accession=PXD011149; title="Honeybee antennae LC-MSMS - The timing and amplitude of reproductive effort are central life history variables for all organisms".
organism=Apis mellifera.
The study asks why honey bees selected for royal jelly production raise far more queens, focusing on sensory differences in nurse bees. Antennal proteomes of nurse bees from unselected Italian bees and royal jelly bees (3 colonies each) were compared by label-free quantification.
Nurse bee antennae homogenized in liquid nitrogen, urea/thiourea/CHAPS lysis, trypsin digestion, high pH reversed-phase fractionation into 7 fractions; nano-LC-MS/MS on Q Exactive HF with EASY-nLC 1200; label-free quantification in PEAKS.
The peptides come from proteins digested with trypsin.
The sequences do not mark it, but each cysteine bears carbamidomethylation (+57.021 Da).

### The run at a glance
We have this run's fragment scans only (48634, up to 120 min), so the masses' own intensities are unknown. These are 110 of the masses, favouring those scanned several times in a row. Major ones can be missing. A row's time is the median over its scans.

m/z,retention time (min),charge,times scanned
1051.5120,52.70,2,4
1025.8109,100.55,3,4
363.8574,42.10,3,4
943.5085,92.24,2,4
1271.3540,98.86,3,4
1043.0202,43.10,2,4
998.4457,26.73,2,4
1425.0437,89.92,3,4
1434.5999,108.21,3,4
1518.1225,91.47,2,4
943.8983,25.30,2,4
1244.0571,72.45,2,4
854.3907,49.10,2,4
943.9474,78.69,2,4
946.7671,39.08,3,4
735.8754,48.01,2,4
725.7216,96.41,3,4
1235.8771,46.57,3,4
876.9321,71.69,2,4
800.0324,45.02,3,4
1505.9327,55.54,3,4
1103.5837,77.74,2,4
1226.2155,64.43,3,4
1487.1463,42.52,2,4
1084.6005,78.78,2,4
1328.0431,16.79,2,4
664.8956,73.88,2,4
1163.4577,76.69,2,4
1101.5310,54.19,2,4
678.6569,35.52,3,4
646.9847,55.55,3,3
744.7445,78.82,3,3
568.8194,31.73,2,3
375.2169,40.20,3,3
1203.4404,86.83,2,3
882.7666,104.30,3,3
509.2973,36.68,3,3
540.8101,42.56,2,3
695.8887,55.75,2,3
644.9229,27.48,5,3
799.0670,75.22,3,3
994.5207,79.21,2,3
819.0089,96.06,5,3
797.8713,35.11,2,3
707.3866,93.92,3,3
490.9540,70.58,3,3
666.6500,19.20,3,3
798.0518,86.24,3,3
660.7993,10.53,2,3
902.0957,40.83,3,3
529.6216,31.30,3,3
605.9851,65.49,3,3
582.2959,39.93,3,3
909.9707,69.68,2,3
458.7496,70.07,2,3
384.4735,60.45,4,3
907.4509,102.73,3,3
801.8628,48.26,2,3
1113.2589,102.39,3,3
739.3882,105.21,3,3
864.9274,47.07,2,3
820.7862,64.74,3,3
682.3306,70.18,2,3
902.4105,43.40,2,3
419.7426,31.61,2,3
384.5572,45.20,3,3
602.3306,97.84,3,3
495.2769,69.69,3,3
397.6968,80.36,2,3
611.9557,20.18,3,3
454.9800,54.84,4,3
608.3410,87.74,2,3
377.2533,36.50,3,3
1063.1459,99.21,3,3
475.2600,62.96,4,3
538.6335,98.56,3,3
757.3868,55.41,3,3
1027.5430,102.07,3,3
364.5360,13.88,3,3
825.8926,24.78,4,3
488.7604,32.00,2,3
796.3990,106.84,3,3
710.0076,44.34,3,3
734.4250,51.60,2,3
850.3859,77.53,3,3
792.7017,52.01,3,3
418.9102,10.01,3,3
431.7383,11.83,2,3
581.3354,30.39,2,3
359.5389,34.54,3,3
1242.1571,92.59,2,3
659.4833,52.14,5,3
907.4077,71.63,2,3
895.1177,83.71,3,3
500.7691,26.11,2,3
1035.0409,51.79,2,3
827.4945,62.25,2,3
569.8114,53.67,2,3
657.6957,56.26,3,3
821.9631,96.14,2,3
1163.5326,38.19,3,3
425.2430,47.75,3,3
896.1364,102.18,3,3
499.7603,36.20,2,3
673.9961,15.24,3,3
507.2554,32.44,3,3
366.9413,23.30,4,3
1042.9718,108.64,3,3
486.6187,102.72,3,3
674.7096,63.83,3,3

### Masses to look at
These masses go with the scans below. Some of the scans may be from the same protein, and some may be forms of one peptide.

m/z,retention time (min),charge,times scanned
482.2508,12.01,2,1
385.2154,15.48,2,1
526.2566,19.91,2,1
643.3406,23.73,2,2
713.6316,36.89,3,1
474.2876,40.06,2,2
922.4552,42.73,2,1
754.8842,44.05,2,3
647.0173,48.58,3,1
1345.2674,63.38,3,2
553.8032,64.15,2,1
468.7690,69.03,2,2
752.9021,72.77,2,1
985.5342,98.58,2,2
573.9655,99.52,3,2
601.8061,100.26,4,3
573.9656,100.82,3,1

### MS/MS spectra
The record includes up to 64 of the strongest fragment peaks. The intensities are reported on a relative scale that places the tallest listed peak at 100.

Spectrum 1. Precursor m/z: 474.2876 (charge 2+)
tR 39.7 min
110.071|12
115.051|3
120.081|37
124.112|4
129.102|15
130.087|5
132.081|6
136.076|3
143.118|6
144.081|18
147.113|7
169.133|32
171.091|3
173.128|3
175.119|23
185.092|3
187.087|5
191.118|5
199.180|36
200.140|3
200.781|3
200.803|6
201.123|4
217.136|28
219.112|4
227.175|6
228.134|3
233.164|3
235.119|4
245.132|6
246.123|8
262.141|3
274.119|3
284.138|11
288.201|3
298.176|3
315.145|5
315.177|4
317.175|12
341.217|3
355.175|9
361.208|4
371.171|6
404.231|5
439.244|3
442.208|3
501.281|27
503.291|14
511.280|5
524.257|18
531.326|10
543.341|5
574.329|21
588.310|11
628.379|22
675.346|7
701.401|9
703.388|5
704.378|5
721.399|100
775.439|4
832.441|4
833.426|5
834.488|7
Fragment matches: {"y1": 175.119, "y2": 288.201, "y4": 503.291, "y5": 574.329, "y6": 721.399, "y6²⁺": 361.208, "y7": 834.488, "b2": 227.175, "y6-H2O": 703.388, "y6-NH3": 704.378, "a2": 199.180, "imm(F)": 120.081}
Candidate: LIFATNLR
Match confidence: 99%
Source protein: Cytochrome P450 6a14-like (LOC724946, A0A7M6UEN5)
Probably co-isolated: IMISPWAK, charge 2, m/z 473.27; its peaks: y1 147.113, b2 245.132, y3 404.231, y4 501.281, y5 588.310, y6 701.401, y7 832.441

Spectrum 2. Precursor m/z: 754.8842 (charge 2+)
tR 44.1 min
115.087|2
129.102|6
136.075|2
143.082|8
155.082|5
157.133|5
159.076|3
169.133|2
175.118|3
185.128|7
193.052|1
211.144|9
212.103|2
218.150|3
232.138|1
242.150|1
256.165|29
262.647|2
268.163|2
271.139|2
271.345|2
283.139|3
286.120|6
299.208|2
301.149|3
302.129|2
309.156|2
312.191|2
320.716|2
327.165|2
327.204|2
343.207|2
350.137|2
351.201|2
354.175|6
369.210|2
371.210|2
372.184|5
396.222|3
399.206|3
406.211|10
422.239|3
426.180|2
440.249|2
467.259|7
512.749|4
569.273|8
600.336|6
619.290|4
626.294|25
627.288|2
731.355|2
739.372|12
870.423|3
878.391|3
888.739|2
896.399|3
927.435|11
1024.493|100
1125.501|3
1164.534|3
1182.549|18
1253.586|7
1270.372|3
Fragment matches: {"y2": 218.150, "y4": 406.211, "y5": 569.273, "y6": 626.294, "y7": 739.372, "y8": 870.423, "y9": 927.435, "y10": 1024.493, "y10²⁺": 512.749, "y12": 1182.549, "y13": 1253.586, "b2": 143.082, "b3": 256.165, "b4": 327.204, "y1-H2O": 129.102, "y12-H2O": 1164.534, "b6-H2O": 467.259, "a2": 115.087, "a4": 299.208, "int PG": 155.082, "int AL-CO": 157.133, "int GT": 159.076, "int AL": 185.128, "int LAG": 242.150, "int PGM": 286.120, "int AGTP": 327.165, "int PGMI": 399.206, "int PGMIGY": 619.290, "imm(Y)": 136.075}
Candidate: AALAGTPGMIGYGMAK
Match confidence: 99%
Source protein: Dihydropteridine reductase (LOC409160, A0A7M7R5K9)

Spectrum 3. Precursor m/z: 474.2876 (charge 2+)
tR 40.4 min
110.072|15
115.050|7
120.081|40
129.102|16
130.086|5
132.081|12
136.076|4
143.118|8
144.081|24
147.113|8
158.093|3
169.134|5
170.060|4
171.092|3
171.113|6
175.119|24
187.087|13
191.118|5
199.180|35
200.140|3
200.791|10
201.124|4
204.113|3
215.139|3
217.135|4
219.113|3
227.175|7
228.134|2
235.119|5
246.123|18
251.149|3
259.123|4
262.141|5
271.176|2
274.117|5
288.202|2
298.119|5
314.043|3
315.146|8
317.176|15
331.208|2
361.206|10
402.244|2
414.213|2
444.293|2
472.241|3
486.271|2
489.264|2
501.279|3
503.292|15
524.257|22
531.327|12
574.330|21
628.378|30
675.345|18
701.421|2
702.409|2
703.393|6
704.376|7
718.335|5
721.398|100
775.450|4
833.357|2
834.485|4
Same precursor as scan 1. The peaks in common include that scan's b2, y1, y2, y4, y5, y6, y6²⁺ and y7.
Fragment matches: {"y1": 175.119, "y2": 288.202, "y3": 402.244, "y4": 503.292, "y5": 574.330, "y6": 721.398, "y6²⁺": 361.206, "y7": 834.485, "b2": 227.175, "y1-NH3": 158.093, "y2-NH3": 271.176, "y4-NH3": 486.271, "y6-H2O": 703.393, "y6-NH3": 704.376, "a2": 199.180, "int FA-CO": 191.118, "int NL-CO": 200.140, "int FA": 219.113, "int NL": 228.134, "imm(F)": 120.081}
Candidate: LIFATNLR
Match confidence: 99%
Source protein: Cytochrome P450 6a14-like (LOC724946, A0A7M6UEN5)

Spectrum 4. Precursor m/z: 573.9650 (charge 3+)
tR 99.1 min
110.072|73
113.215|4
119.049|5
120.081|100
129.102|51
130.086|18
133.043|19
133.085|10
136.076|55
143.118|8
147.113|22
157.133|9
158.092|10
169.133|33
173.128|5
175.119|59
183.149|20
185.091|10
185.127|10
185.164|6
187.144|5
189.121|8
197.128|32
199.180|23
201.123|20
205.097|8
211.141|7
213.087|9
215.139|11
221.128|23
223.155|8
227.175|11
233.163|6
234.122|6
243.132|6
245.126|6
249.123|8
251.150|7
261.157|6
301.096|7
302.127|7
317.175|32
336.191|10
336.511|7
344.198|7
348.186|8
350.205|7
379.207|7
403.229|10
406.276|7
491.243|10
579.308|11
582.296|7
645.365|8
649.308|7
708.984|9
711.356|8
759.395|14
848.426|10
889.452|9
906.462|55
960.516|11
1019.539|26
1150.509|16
Fragment matches: {"y1": 175.119, "y3": 403.229, "y5": 645.365, "y6": 759.395, "y7": 906.462, "y8": 1019.539, "b2": 213.087, "y1-NH3": 158.092, "y7-NH3": 889.452, "a2": 185.091, "imm(H)": 110.072, "imm(F)": 120.081}
Candidate: DPLTHHLFNLEVER
Match confidence: 99%
Source protein: Cytochrome P450 6a14-like (LOC724946, A0A7M6UEN5)

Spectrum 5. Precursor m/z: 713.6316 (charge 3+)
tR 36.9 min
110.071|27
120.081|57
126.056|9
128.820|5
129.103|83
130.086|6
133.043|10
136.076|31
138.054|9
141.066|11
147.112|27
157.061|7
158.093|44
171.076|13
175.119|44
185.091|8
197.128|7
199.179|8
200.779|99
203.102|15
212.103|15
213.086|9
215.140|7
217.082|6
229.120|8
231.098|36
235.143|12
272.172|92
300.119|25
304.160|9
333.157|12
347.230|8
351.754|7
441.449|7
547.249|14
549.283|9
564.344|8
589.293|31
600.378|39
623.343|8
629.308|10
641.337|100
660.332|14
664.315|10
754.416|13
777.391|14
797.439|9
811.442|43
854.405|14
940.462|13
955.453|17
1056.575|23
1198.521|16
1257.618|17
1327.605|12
Fragment matches: {"y1": 175.119, "y2": 304.160, "y4": 547.249, "y5": 660.332, "y7": 854.405, "y8": 955.453, "y10": 1198.521, "y11": 1327.605, "b3": 333.157, "a2": 158.093, "imm(H)": 110.071, "imm(F)": 120.081, "imm(C(cam))": 133.043}
Candidate: NAFGCFDEENTGHINEER
Match confidence: 99%
Source protein: Myosin regulatory light chain sqh (550973, A0A7M7TFL6)

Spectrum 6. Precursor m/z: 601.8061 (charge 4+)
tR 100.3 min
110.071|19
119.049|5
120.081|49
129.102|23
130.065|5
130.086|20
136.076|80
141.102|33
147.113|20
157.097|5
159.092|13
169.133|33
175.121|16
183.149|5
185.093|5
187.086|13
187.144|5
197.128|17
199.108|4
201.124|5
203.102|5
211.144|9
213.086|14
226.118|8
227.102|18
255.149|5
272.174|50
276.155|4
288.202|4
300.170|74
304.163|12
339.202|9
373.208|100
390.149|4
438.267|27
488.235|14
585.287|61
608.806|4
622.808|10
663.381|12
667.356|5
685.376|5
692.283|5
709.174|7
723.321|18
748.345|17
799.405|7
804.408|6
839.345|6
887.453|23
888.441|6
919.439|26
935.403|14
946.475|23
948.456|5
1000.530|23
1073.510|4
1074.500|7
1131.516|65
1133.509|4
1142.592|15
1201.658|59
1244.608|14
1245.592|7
Fragment matches: {"y1": 147.113, "y2": 276.155, "y3": 373.208, "y4": 488.235, "y5": 585.287, "y6": 748.345, "y9": 1073.510, "b2": 300.170, "y1-H2O": 129.102, "y1-NH3": 130.086, "y12-NH3²⁺": 723.321, "a2": 272.174, "int PV-CO": 169.133, "int IP-CO": 183.149, "int DP-CO": 185.093, "int PV": 197.128, "int PE-CO": 199.108, "int IP": 211.144, "int DP": 213.086, "int PE": 227.102, "int HHD": 390.149, "int PVYGIH": 667.356, "imm(H)": 110.071, "imm(Y)": 136.076, "imm(W)": 159.092}
Candidate: IWIPVYGIHHDPDIYPDPEK
Match confidence: 90%
Source protein: Cytochrome P450 6a14-like (LOC724946, A0A7M6UEN5)

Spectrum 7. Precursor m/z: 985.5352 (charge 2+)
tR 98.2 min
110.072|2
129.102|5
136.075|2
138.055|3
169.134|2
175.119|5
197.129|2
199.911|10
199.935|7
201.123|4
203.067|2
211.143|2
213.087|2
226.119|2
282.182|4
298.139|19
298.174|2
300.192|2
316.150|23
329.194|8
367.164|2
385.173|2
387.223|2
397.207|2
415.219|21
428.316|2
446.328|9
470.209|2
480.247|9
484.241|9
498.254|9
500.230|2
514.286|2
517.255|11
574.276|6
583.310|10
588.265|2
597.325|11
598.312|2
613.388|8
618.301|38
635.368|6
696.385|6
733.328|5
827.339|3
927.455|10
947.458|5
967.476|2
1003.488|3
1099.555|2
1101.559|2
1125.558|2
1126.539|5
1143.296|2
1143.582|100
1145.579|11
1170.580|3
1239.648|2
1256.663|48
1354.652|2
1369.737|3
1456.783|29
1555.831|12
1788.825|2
Fragment matches: {"y1": 175.119, "y4": 517.255, "y5": 618.301, "y6": 733.328, "y8": 947.458, "y10": 1143.582, "y11": 1256.663, "y12": 1369.737, "y13": 1456.783, "b2": 203.067, "b3": 316.150, "b4": 415.219, "b5": 514.286, "y4-NH3": 500.230, "y10-H2O": 1125.558, "y11-NH3": 1239.648, "b3-H2O": 298.139, "b4-H2O": 397.207, "b6-H2O": 583.310, "b7-H2O": 696.385, "a4": 387.223, "int PV-CO": 169.134, "int PV": 197.129, "int SL": 201.123, "int LP": 211.143, "int SLV-H2O": 282.182, "int PVT": 298.174, "int SLV": 300.192}
Candidate: DSLVVSILPVTLDTPMNR
Match confidence: 99%
Source protein: Dihydropteridine reductase (LOC409160, A0A7M7R5K9)

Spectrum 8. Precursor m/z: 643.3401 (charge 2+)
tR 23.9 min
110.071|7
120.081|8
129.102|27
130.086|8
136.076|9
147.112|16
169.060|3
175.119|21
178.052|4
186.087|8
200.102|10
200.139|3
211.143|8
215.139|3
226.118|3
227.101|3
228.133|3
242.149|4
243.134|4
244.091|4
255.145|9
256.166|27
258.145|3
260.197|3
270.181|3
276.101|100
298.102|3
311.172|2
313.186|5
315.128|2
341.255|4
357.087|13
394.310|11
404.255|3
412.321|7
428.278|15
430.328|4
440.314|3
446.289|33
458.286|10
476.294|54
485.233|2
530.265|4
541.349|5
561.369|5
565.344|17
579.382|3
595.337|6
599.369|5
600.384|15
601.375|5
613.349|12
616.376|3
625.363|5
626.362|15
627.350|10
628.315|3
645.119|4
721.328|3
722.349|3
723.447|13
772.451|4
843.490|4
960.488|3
Fragment matches: {"y1": 147.112, "y7": 772.451, "y8": 843.490, "b2": 186.087, "b3": 315.128, "y1-H2O": 129.102, "y1-NH3": 130.086, "y3-H2O": 341.255, "b2-NH3": 169.060, "b3-NH3": 298.102}
Candidate: ANEQADANIIVK
Match confidence: 90%
Source protein: Dihydropteridine reductase (LOC409160, A0A7M7R5K9)

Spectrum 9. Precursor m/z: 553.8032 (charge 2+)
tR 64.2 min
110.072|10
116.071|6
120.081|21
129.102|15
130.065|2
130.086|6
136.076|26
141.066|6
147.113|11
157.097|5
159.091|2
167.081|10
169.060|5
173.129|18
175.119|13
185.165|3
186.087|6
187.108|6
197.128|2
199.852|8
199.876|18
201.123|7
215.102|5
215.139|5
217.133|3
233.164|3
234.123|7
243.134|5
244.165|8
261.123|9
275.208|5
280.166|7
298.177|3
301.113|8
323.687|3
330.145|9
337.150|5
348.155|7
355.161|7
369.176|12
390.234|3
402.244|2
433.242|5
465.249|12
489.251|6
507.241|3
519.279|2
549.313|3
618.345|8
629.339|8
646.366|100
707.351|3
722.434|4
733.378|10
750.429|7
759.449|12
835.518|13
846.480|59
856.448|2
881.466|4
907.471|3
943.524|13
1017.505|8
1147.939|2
Fragment matches: {"y1": 175.119, "y3": 402.244, "y4": 549.313, "y5": 646.366, "y5²⁺": 323.687, "y6": 759.449, "y7": 846.480, "b2": 261.123, "b3": 348.155, "y5-NH3": 629.339, "b3-H2O": 330.145, "int SL-CO": 173.129, "int SL": 201.123, "int PSL-H2O": 280.166, "int PSL": 298.177, "imm(F)": 120.081, "imm(Y)": 136.076}
Candidate: YPSLPFLNR
Match confidence: 99%
Source protein: Cytochrome P450 6a14-like (LOC724946, A0A7M6UEN5)

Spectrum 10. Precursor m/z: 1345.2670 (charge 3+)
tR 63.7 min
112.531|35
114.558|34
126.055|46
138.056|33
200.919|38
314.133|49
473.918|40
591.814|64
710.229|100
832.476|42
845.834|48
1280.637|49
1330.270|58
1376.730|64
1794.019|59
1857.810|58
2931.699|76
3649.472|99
Fragment matches: none made
Candidate: unidentified

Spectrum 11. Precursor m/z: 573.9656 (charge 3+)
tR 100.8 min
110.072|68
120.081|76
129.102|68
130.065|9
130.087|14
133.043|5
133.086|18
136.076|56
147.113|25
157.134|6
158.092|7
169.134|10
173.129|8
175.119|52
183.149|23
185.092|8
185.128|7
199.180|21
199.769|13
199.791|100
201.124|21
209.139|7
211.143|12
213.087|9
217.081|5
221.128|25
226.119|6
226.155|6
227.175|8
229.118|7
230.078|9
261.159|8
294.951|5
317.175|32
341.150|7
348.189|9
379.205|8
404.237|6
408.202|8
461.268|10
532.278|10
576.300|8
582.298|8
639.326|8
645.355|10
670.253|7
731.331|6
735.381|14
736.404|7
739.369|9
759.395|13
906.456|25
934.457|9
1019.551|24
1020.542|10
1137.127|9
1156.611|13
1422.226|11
Same precursor as scan 4, but 2 min later. The peaks in common include that scan's b2, y1, y5, y6 and y8.
Fragment matches: {"y1": 175.119, "y4": 532.278, "y5": 645.355, "y6": 759.395, "y8": 1019.551, "y9": 1156.611, "b2": 213.087, "y1-NH3": 158.092, "a2": 185.092, "imm(H)": 110.072, "imm(F)": 120.081}
Candidate: DPLTHHLFNLEVER
Match confidence: 99%
Source protein: Cytochrome P450 6a14-like (LOC724946, A0A7M6UEN5)

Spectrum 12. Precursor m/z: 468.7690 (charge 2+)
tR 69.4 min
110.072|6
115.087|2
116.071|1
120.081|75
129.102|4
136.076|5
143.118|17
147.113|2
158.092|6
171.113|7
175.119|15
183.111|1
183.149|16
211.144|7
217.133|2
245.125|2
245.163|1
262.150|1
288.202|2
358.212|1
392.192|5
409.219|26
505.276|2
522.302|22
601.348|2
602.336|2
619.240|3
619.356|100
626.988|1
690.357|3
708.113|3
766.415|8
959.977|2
Fragment matches: {"y1": 175.119, "y2": 262.150, "y3": 409.219, "y4": 522.302, "y5": 619.356, "b2": 171.113, "y1-NH3": 158.092, "y2-NH3": 245.125, "y3-NH3": 392.192, "y4-NH3": 505.276, "y5-H2O": 601.348, "a2": 143.118, "int PI-CO": 183.149, "int PI": 211.144, "int LFP": 358.212, "imm(F)": 120.081}
Candidate: GLFPIFSR
Match confidence: 99%
Source protein: Cytochrome P450 6a14-like (LOC724946, A0A7M6UEN5)

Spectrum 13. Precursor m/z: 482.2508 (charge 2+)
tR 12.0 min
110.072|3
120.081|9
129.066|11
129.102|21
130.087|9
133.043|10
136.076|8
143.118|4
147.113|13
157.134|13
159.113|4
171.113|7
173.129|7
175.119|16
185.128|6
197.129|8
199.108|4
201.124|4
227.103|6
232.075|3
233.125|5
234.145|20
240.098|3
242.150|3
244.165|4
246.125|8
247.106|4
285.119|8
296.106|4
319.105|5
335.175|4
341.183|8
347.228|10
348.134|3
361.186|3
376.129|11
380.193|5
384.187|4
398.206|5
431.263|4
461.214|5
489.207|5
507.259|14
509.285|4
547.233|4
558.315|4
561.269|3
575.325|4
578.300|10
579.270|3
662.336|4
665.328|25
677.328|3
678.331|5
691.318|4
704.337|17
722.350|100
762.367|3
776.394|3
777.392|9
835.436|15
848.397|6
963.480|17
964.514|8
Fragment matches: {"y1": 147.113, "y2": 234.145, "y3": 347.228, "y4": 507.259, "y5": 578.300, "y6": 665.328, "y7": 722.350, "y8": 835.436, "b2": 129.066, "b3": 242.150, "y1-H2O": 129.102, "y1-NH3": 130.087, "y5-NH3": 561.269, "y7-H2O": 704.337, "int LG-CO": 143.118, "int AL-CO": 157.134, "int LG": 171.113, "int IS-CO": 173.129, "int AL": 185.128, "int IS": 201.124, "int AC": 232.075, "int SAC": 319.105, "int GSAC": 376.129, "imm(C(cam))": 133.043}
Candidate: GALGSACISK
Match confidence: 99%
Source protein: Dihydropteridine reductase (LOC409160, A0A7M7R5K9)

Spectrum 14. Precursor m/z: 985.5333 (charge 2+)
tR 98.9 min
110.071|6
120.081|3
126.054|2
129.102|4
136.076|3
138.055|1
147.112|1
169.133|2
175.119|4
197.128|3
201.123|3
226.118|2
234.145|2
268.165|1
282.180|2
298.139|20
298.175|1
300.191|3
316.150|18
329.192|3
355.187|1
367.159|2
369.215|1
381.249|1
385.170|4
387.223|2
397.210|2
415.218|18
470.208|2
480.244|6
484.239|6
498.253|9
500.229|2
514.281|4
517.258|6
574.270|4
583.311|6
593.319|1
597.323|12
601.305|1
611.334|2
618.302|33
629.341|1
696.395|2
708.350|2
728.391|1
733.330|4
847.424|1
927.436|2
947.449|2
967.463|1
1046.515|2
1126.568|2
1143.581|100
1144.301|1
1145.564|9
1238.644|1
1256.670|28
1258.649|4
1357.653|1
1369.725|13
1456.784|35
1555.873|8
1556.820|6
The same precursor as scan 7. The peaks in common include that scan's y4, y5, y6, y8, y10, y11, y12 and y13.
Fragment matches: {"y1": 175.119, "y4": 517.258, "y5": 618.302, "y6": 733.330, "y8": 947.449, "y9": 1046.515, "y10": 1143.581, "y11": 1256.670, "y12": 1369.725, "y13": 1456.784, "y14": 1555.873, "b3": 316.150, "b4": 415.218, "b5": 514.281, "y4-NH3": 500.229, "y10-NH3": 1126.568, "y11-H2O": 1238.644, "b3-H2O": 298.139, "b4-H2O": 397.210, "b6-H2O": 583.311, "b7-H2O": 696.395, "a4": 387.223, "int PV-CO": 169.133, "int PV": 197.128, "int SL": 201.123, "int SLV-H2O": 282.180, "int PVT": 298.175, "int SLV": 300.191}
Candidate: DSLVVSILPVTLDTPMNR
Match confidence: 99%
Source protein: Dihydropteridine reductase (LOC409160, A0A7M7R5K9)

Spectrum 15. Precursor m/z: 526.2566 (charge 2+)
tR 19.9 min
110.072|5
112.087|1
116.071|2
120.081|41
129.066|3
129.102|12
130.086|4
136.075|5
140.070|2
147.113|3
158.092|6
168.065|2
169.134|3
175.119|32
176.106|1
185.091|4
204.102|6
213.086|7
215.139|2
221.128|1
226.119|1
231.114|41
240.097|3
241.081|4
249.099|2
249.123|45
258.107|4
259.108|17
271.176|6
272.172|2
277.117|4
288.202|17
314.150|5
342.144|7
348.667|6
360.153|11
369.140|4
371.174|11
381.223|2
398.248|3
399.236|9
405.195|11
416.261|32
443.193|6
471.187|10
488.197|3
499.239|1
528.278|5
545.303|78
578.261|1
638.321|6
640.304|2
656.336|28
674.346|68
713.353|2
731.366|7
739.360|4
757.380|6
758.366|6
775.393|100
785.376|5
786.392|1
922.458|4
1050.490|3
Fragment matches: {"y1": 175.119, "y2": 288.202, "y3": 416.261, "y4": 545.303, "y5": 674.346, "y6": 775.393, "y7": 922.458, "b2": 277.117, "y1-NH3": 158.092, "y2-NH3": 271.176, "y3-H2O": 398.248, "y3-NH3": 399.236, "y4-NH3": 528.278, "y5-H2O": 656.336, "y6-H2O": 757.380, "y6-NH3": 758.366, "b2-H2O": 259.108, "b3-H2O": 360.153, "a2": 249.123, "int EQ-H2O": 240.097, "int EQ": 258.107, "int TEEQ": 488.197, "imm(R-NH3)": 112.087, "imm(F)": 120.081}
Candidate: EFTEEQLR
Match confidence: 99%
Source protein: Transgelin (LOC408972, A0A7M7GX24)

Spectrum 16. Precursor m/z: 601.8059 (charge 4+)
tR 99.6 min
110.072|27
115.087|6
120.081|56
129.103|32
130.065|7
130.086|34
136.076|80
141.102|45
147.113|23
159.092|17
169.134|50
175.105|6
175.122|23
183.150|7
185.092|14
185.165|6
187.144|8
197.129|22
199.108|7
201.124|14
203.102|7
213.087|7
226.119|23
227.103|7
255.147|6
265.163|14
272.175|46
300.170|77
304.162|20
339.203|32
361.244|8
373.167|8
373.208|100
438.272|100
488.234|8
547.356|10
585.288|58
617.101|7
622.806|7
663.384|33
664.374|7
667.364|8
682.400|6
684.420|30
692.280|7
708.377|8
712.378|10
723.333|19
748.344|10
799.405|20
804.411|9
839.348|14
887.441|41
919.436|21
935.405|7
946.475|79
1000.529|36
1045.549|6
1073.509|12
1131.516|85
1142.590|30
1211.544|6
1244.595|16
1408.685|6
The same precursor as scan 6. Recurring here: scan 6's b2, y1, y3, y4, y5, y6 and y9.
Fragment matches: {"y1": 147.113, "y3": 373.208, "y4": 488.234, "y5": 585.288, "y6": 748.344, "y9": 1073.509, "b2": 300.170, "y1-H2O": 129.103, "y1-NH3": 130.086, "a2": 272.175, "imm(H)": 110.072, "imm(Y)": 136.076, "imm(W)": 159.092}
Candidate: IWIPVYGIHHDPDIYPDPEK
Match confidence: 90%
Source protein: Cytochrome P450 6a14-like (LOC724946, A0A7M6UEN5)

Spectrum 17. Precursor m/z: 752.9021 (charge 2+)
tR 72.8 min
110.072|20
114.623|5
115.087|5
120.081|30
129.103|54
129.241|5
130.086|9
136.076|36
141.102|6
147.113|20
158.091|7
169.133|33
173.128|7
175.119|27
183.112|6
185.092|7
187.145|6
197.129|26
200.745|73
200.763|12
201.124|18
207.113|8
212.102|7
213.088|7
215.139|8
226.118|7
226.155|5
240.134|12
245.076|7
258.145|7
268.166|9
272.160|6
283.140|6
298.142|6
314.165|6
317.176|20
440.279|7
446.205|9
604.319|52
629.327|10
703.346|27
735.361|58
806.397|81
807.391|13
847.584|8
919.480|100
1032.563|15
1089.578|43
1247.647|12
Fragment matches: {"y1": 175.119, "y5": 604.319, "y6": 735.361, "y7": 806.397, "y8": 919.480, "y9": 1032.563, "y10": 1089.578, "y12": 1247.647, "b3": 258.145, "y1-NH3": 158.091, "b3-H2O": 240.134, "int SL-CO": 173.128, "int SL-H2O": 183.112, "int SL": 201.124, "int PN": 212.102, "int LGT": 272.160, "int PNA": 283.140, "imm(F)": 120.081}
Candidate: GSLGTGILAMPNAFR
Match confidence: 99%
Source protein: Proton-coupled amino acid transporter-like protein CG1139 isoform X1 (409640, A0A7M7GRY3)

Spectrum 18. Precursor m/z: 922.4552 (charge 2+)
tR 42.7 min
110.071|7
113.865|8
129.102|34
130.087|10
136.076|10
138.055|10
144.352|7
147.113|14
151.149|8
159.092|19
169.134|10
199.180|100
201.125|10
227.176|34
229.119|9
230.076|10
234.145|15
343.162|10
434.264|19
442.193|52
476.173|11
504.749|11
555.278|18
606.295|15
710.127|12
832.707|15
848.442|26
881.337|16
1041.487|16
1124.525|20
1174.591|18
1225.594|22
Fragment matches: {"y1": 147.113, "y2": 234.145, "y4": 434.264, "y8": 848.442, "y11": 1225.594, "b2": 227.176, "y1-H2O": 129.102, "y1-NH3": 130.087, "a2": 199.180, "int VT": 201.125, "int ND": 230.076, "int IND": 343.162, "imm(Y)": 136.076}
Candidate: LINDYTFESNNVTVSK
Match confidence: 90%
Source protein: Cytochrome P450 6a14-like (LOC724946, A0A7M6UEN5)

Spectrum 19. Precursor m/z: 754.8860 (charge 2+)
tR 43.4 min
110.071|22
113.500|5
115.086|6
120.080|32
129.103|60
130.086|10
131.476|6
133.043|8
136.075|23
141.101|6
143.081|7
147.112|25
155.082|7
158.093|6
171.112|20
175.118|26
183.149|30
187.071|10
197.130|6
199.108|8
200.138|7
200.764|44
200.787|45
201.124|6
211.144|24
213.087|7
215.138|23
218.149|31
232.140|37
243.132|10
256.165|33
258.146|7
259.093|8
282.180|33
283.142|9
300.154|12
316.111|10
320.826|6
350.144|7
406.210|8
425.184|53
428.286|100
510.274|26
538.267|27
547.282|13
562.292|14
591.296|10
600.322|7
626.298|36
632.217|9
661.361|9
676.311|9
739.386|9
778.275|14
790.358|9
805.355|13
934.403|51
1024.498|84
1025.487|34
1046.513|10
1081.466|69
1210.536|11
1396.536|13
Same precursor as scan 2. The peaks in common include that scan's b2, b3, y2, y4, y6, y7 and y10.
Fragment matches: {"y1": 147.112, "y2": 218.149, "y4": 406.210, "y6": 626.298, "y7": 739.386, "y10": 1024.498, "b2": 143.081, "b3": 256.165, "y1-H2O": 129.103, "y1-NH3": 130.086, "y2-H2O": 200.138, "y2-NH3": 201.124, "a2": 115.086, "imm(Y)": 136.075}
Candidate: AALAGTPGMIGYGMAK
Match confidence: 99%
Source protein: Dihydropteridine reductase (LOC409160, A0A7M7R5K9)

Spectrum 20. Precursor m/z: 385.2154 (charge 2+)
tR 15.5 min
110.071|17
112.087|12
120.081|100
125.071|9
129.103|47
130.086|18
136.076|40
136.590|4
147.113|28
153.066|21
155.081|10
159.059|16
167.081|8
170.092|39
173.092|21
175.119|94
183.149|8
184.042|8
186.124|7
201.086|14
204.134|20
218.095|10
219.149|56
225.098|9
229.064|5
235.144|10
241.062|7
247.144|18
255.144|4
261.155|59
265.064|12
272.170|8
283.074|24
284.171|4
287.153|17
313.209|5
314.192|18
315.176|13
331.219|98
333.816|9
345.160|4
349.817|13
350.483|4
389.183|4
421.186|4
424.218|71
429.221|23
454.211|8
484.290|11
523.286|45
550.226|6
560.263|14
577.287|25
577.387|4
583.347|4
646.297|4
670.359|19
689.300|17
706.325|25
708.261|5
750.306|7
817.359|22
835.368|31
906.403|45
Fragment matches: {"y1": 147.113, "y2": 204.134, "y3": 261.155, "y4": 424.218, "y5": 523.286, "y6": 670.359, "b2": 247.144, "y1-H2O": 129.103, "y1-NH3": 130.086, "y2-H2O": 186.124, "a2": 219.149, "imm(F)": 120.081, "imm(Y)": 136.076}
Candidate: VFVYGGK
Match confidence: 99%
Source protein: Dihydropteridine reductase (LOC409160, A0A7M7R5K9)
Probably co-isolated: NMAEEMDRR, charge 3, m/z 384.50; its peaks: y1 175.119, y2 331.219, y4 577.287, y5 706.325, y6 835.368, y7 906.403

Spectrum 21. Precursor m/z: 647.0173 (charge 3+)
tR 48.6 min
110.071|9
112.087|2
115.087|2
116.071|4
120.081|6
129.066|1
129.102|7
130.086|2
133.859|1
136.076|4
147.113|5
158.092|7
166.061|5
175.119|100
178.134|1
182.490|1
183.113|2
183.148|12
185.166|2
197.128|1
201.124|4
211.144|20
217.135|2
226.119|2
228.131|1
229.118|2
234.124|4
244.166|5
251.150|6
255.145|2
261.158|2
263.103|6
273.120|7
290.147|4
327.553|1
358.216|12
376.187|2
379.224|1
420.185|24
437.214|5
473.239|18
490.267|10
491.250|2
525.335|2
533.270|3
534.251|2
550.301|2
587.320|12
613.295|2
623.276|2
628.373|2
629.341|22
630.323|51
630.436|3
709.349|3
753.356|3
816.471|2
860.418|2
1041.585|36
Fragment matches: none made
Candidate: no confident match

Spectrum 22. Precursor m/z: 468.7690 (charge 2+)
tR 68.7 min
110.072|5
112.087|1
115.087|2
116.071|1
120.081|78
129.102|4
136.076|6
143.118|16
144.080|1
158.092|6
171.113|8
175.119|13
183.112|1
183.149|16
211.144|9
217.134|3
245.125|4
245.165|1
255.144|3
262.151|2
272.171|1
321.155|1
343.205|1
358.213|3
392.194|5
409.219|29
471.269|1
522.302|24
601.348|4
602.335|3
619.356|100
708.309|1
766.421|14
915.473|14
The same precursor as scan 12. Shared peaks include scan 12's b2, y1, y2, y3, y4 and y5.
Fragment matches: {"y1": 175.119, "y2": 262.151, "y3": 409.219, "y4": 522.302, "y5": 619.356, "y6": 766.421, "b2": 171.113, "y1-NH3": 158.092, "y2-NH3": 245.125, "y3-NH3": 392.194, "y5-H2O": 601.348, "y5-NH3": 602.335, "a2": 143.118, "int PI-CO": 183.149, "int PI": 211.144, "int LFP": 358.213, "imm(R-NH3)": 112.087, "imm(F)": 120.081}
Candidate: GLFPIFSR
Match confidence: 99%
Source protein: Cytochrome P450 6a14-like (LOC724946, A0A7M6UEN5)

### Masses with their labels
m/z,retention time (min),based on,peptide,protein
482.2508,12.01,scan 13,GALGSACISK,Dihydropteridine reductase (A0A7M7R5K9)
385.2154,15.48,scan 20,VFVYGGK,Dihydropteridine reductase (A0A7M7R5K9)
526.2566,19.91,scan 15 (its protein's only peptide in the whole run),EFTEEQLR,Transgelin (A0A7M7GX24) (rests on one peptide)
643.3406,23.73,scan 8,ANEQADANIIVK,Dihydropteridine reductase (A0A7M7R5K9)
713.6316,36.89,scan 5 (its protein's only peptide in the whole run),NAFGCFDEENTGHINEER,Myosin regulatory light chain sqh (A0A7M7TFL6) (rests on one peptide)
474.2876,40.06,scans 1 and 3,LIFATNLR,Cytochrome P450 6a14-like (A0A7M6UEN5)
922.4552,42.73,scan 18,LINDYTFESNNVTVSK,Cytochrome P450 6a14-like (A0A7M6UEN5)
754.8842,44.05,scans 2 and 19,AALAGTPGMIGYGMAK,Dihydropteridine reductase (A0A7M7R5K9)
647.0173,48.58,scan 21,unknown,-
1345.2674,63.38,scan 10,unknown,-
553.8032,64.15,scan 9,YPSLPFLNR,Cytochrome P450 6a14-like (A0A7M6UEN5)
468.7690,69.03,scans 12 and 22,GLFPIFSR,Cytochrome P450 6a14-like (A0A7M6UEN5)
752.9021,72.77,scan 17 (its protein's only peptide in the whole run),GSLGTGILAMPNAFR,Proton-coupled amino acid transporter-like protein CG1139 isoform X1 (A0A7M7GRY3) (rests on one peptide)
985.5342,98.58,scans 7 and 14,DSLVVSILPVTLDTPMNR,Dihydropteridine reductase (A0A7M7R5K9)
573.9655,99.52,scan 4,DPLTHHLFNLEVER,Cytochrome P450 6a14-like (A0A7M6UEN5)
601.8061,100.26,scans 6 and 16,IWIPVYGIHHDPDIYPDPEK,Cytochrome P450 6a14-like (A0A7M6UEN5)
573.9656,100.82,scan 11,DPLTHHLFNLEVER,Cytochrome P450 6a14-like (A0A7M6UEN5)

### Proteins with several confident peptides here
- Scans 1, 3, 4, 6, 9, 11, 12, 16, 18 and 22: 6 peptides of Cytochrome P450 6a14-like (LOC724946, A0A7M6UEN5). These scans cover residues 106-127, 211-218, 366-374, 376-391 and 395-414 of its 501 residues.
- Scans 2, 7, 8, 13, 14, 19 and 20: 5 peptides of Dihydropteridine reductase (LOC409160, A0A7M7R5K9). These scans cover residues 8-24, 39-50, 134-149 and 169-186 of its 237 residues.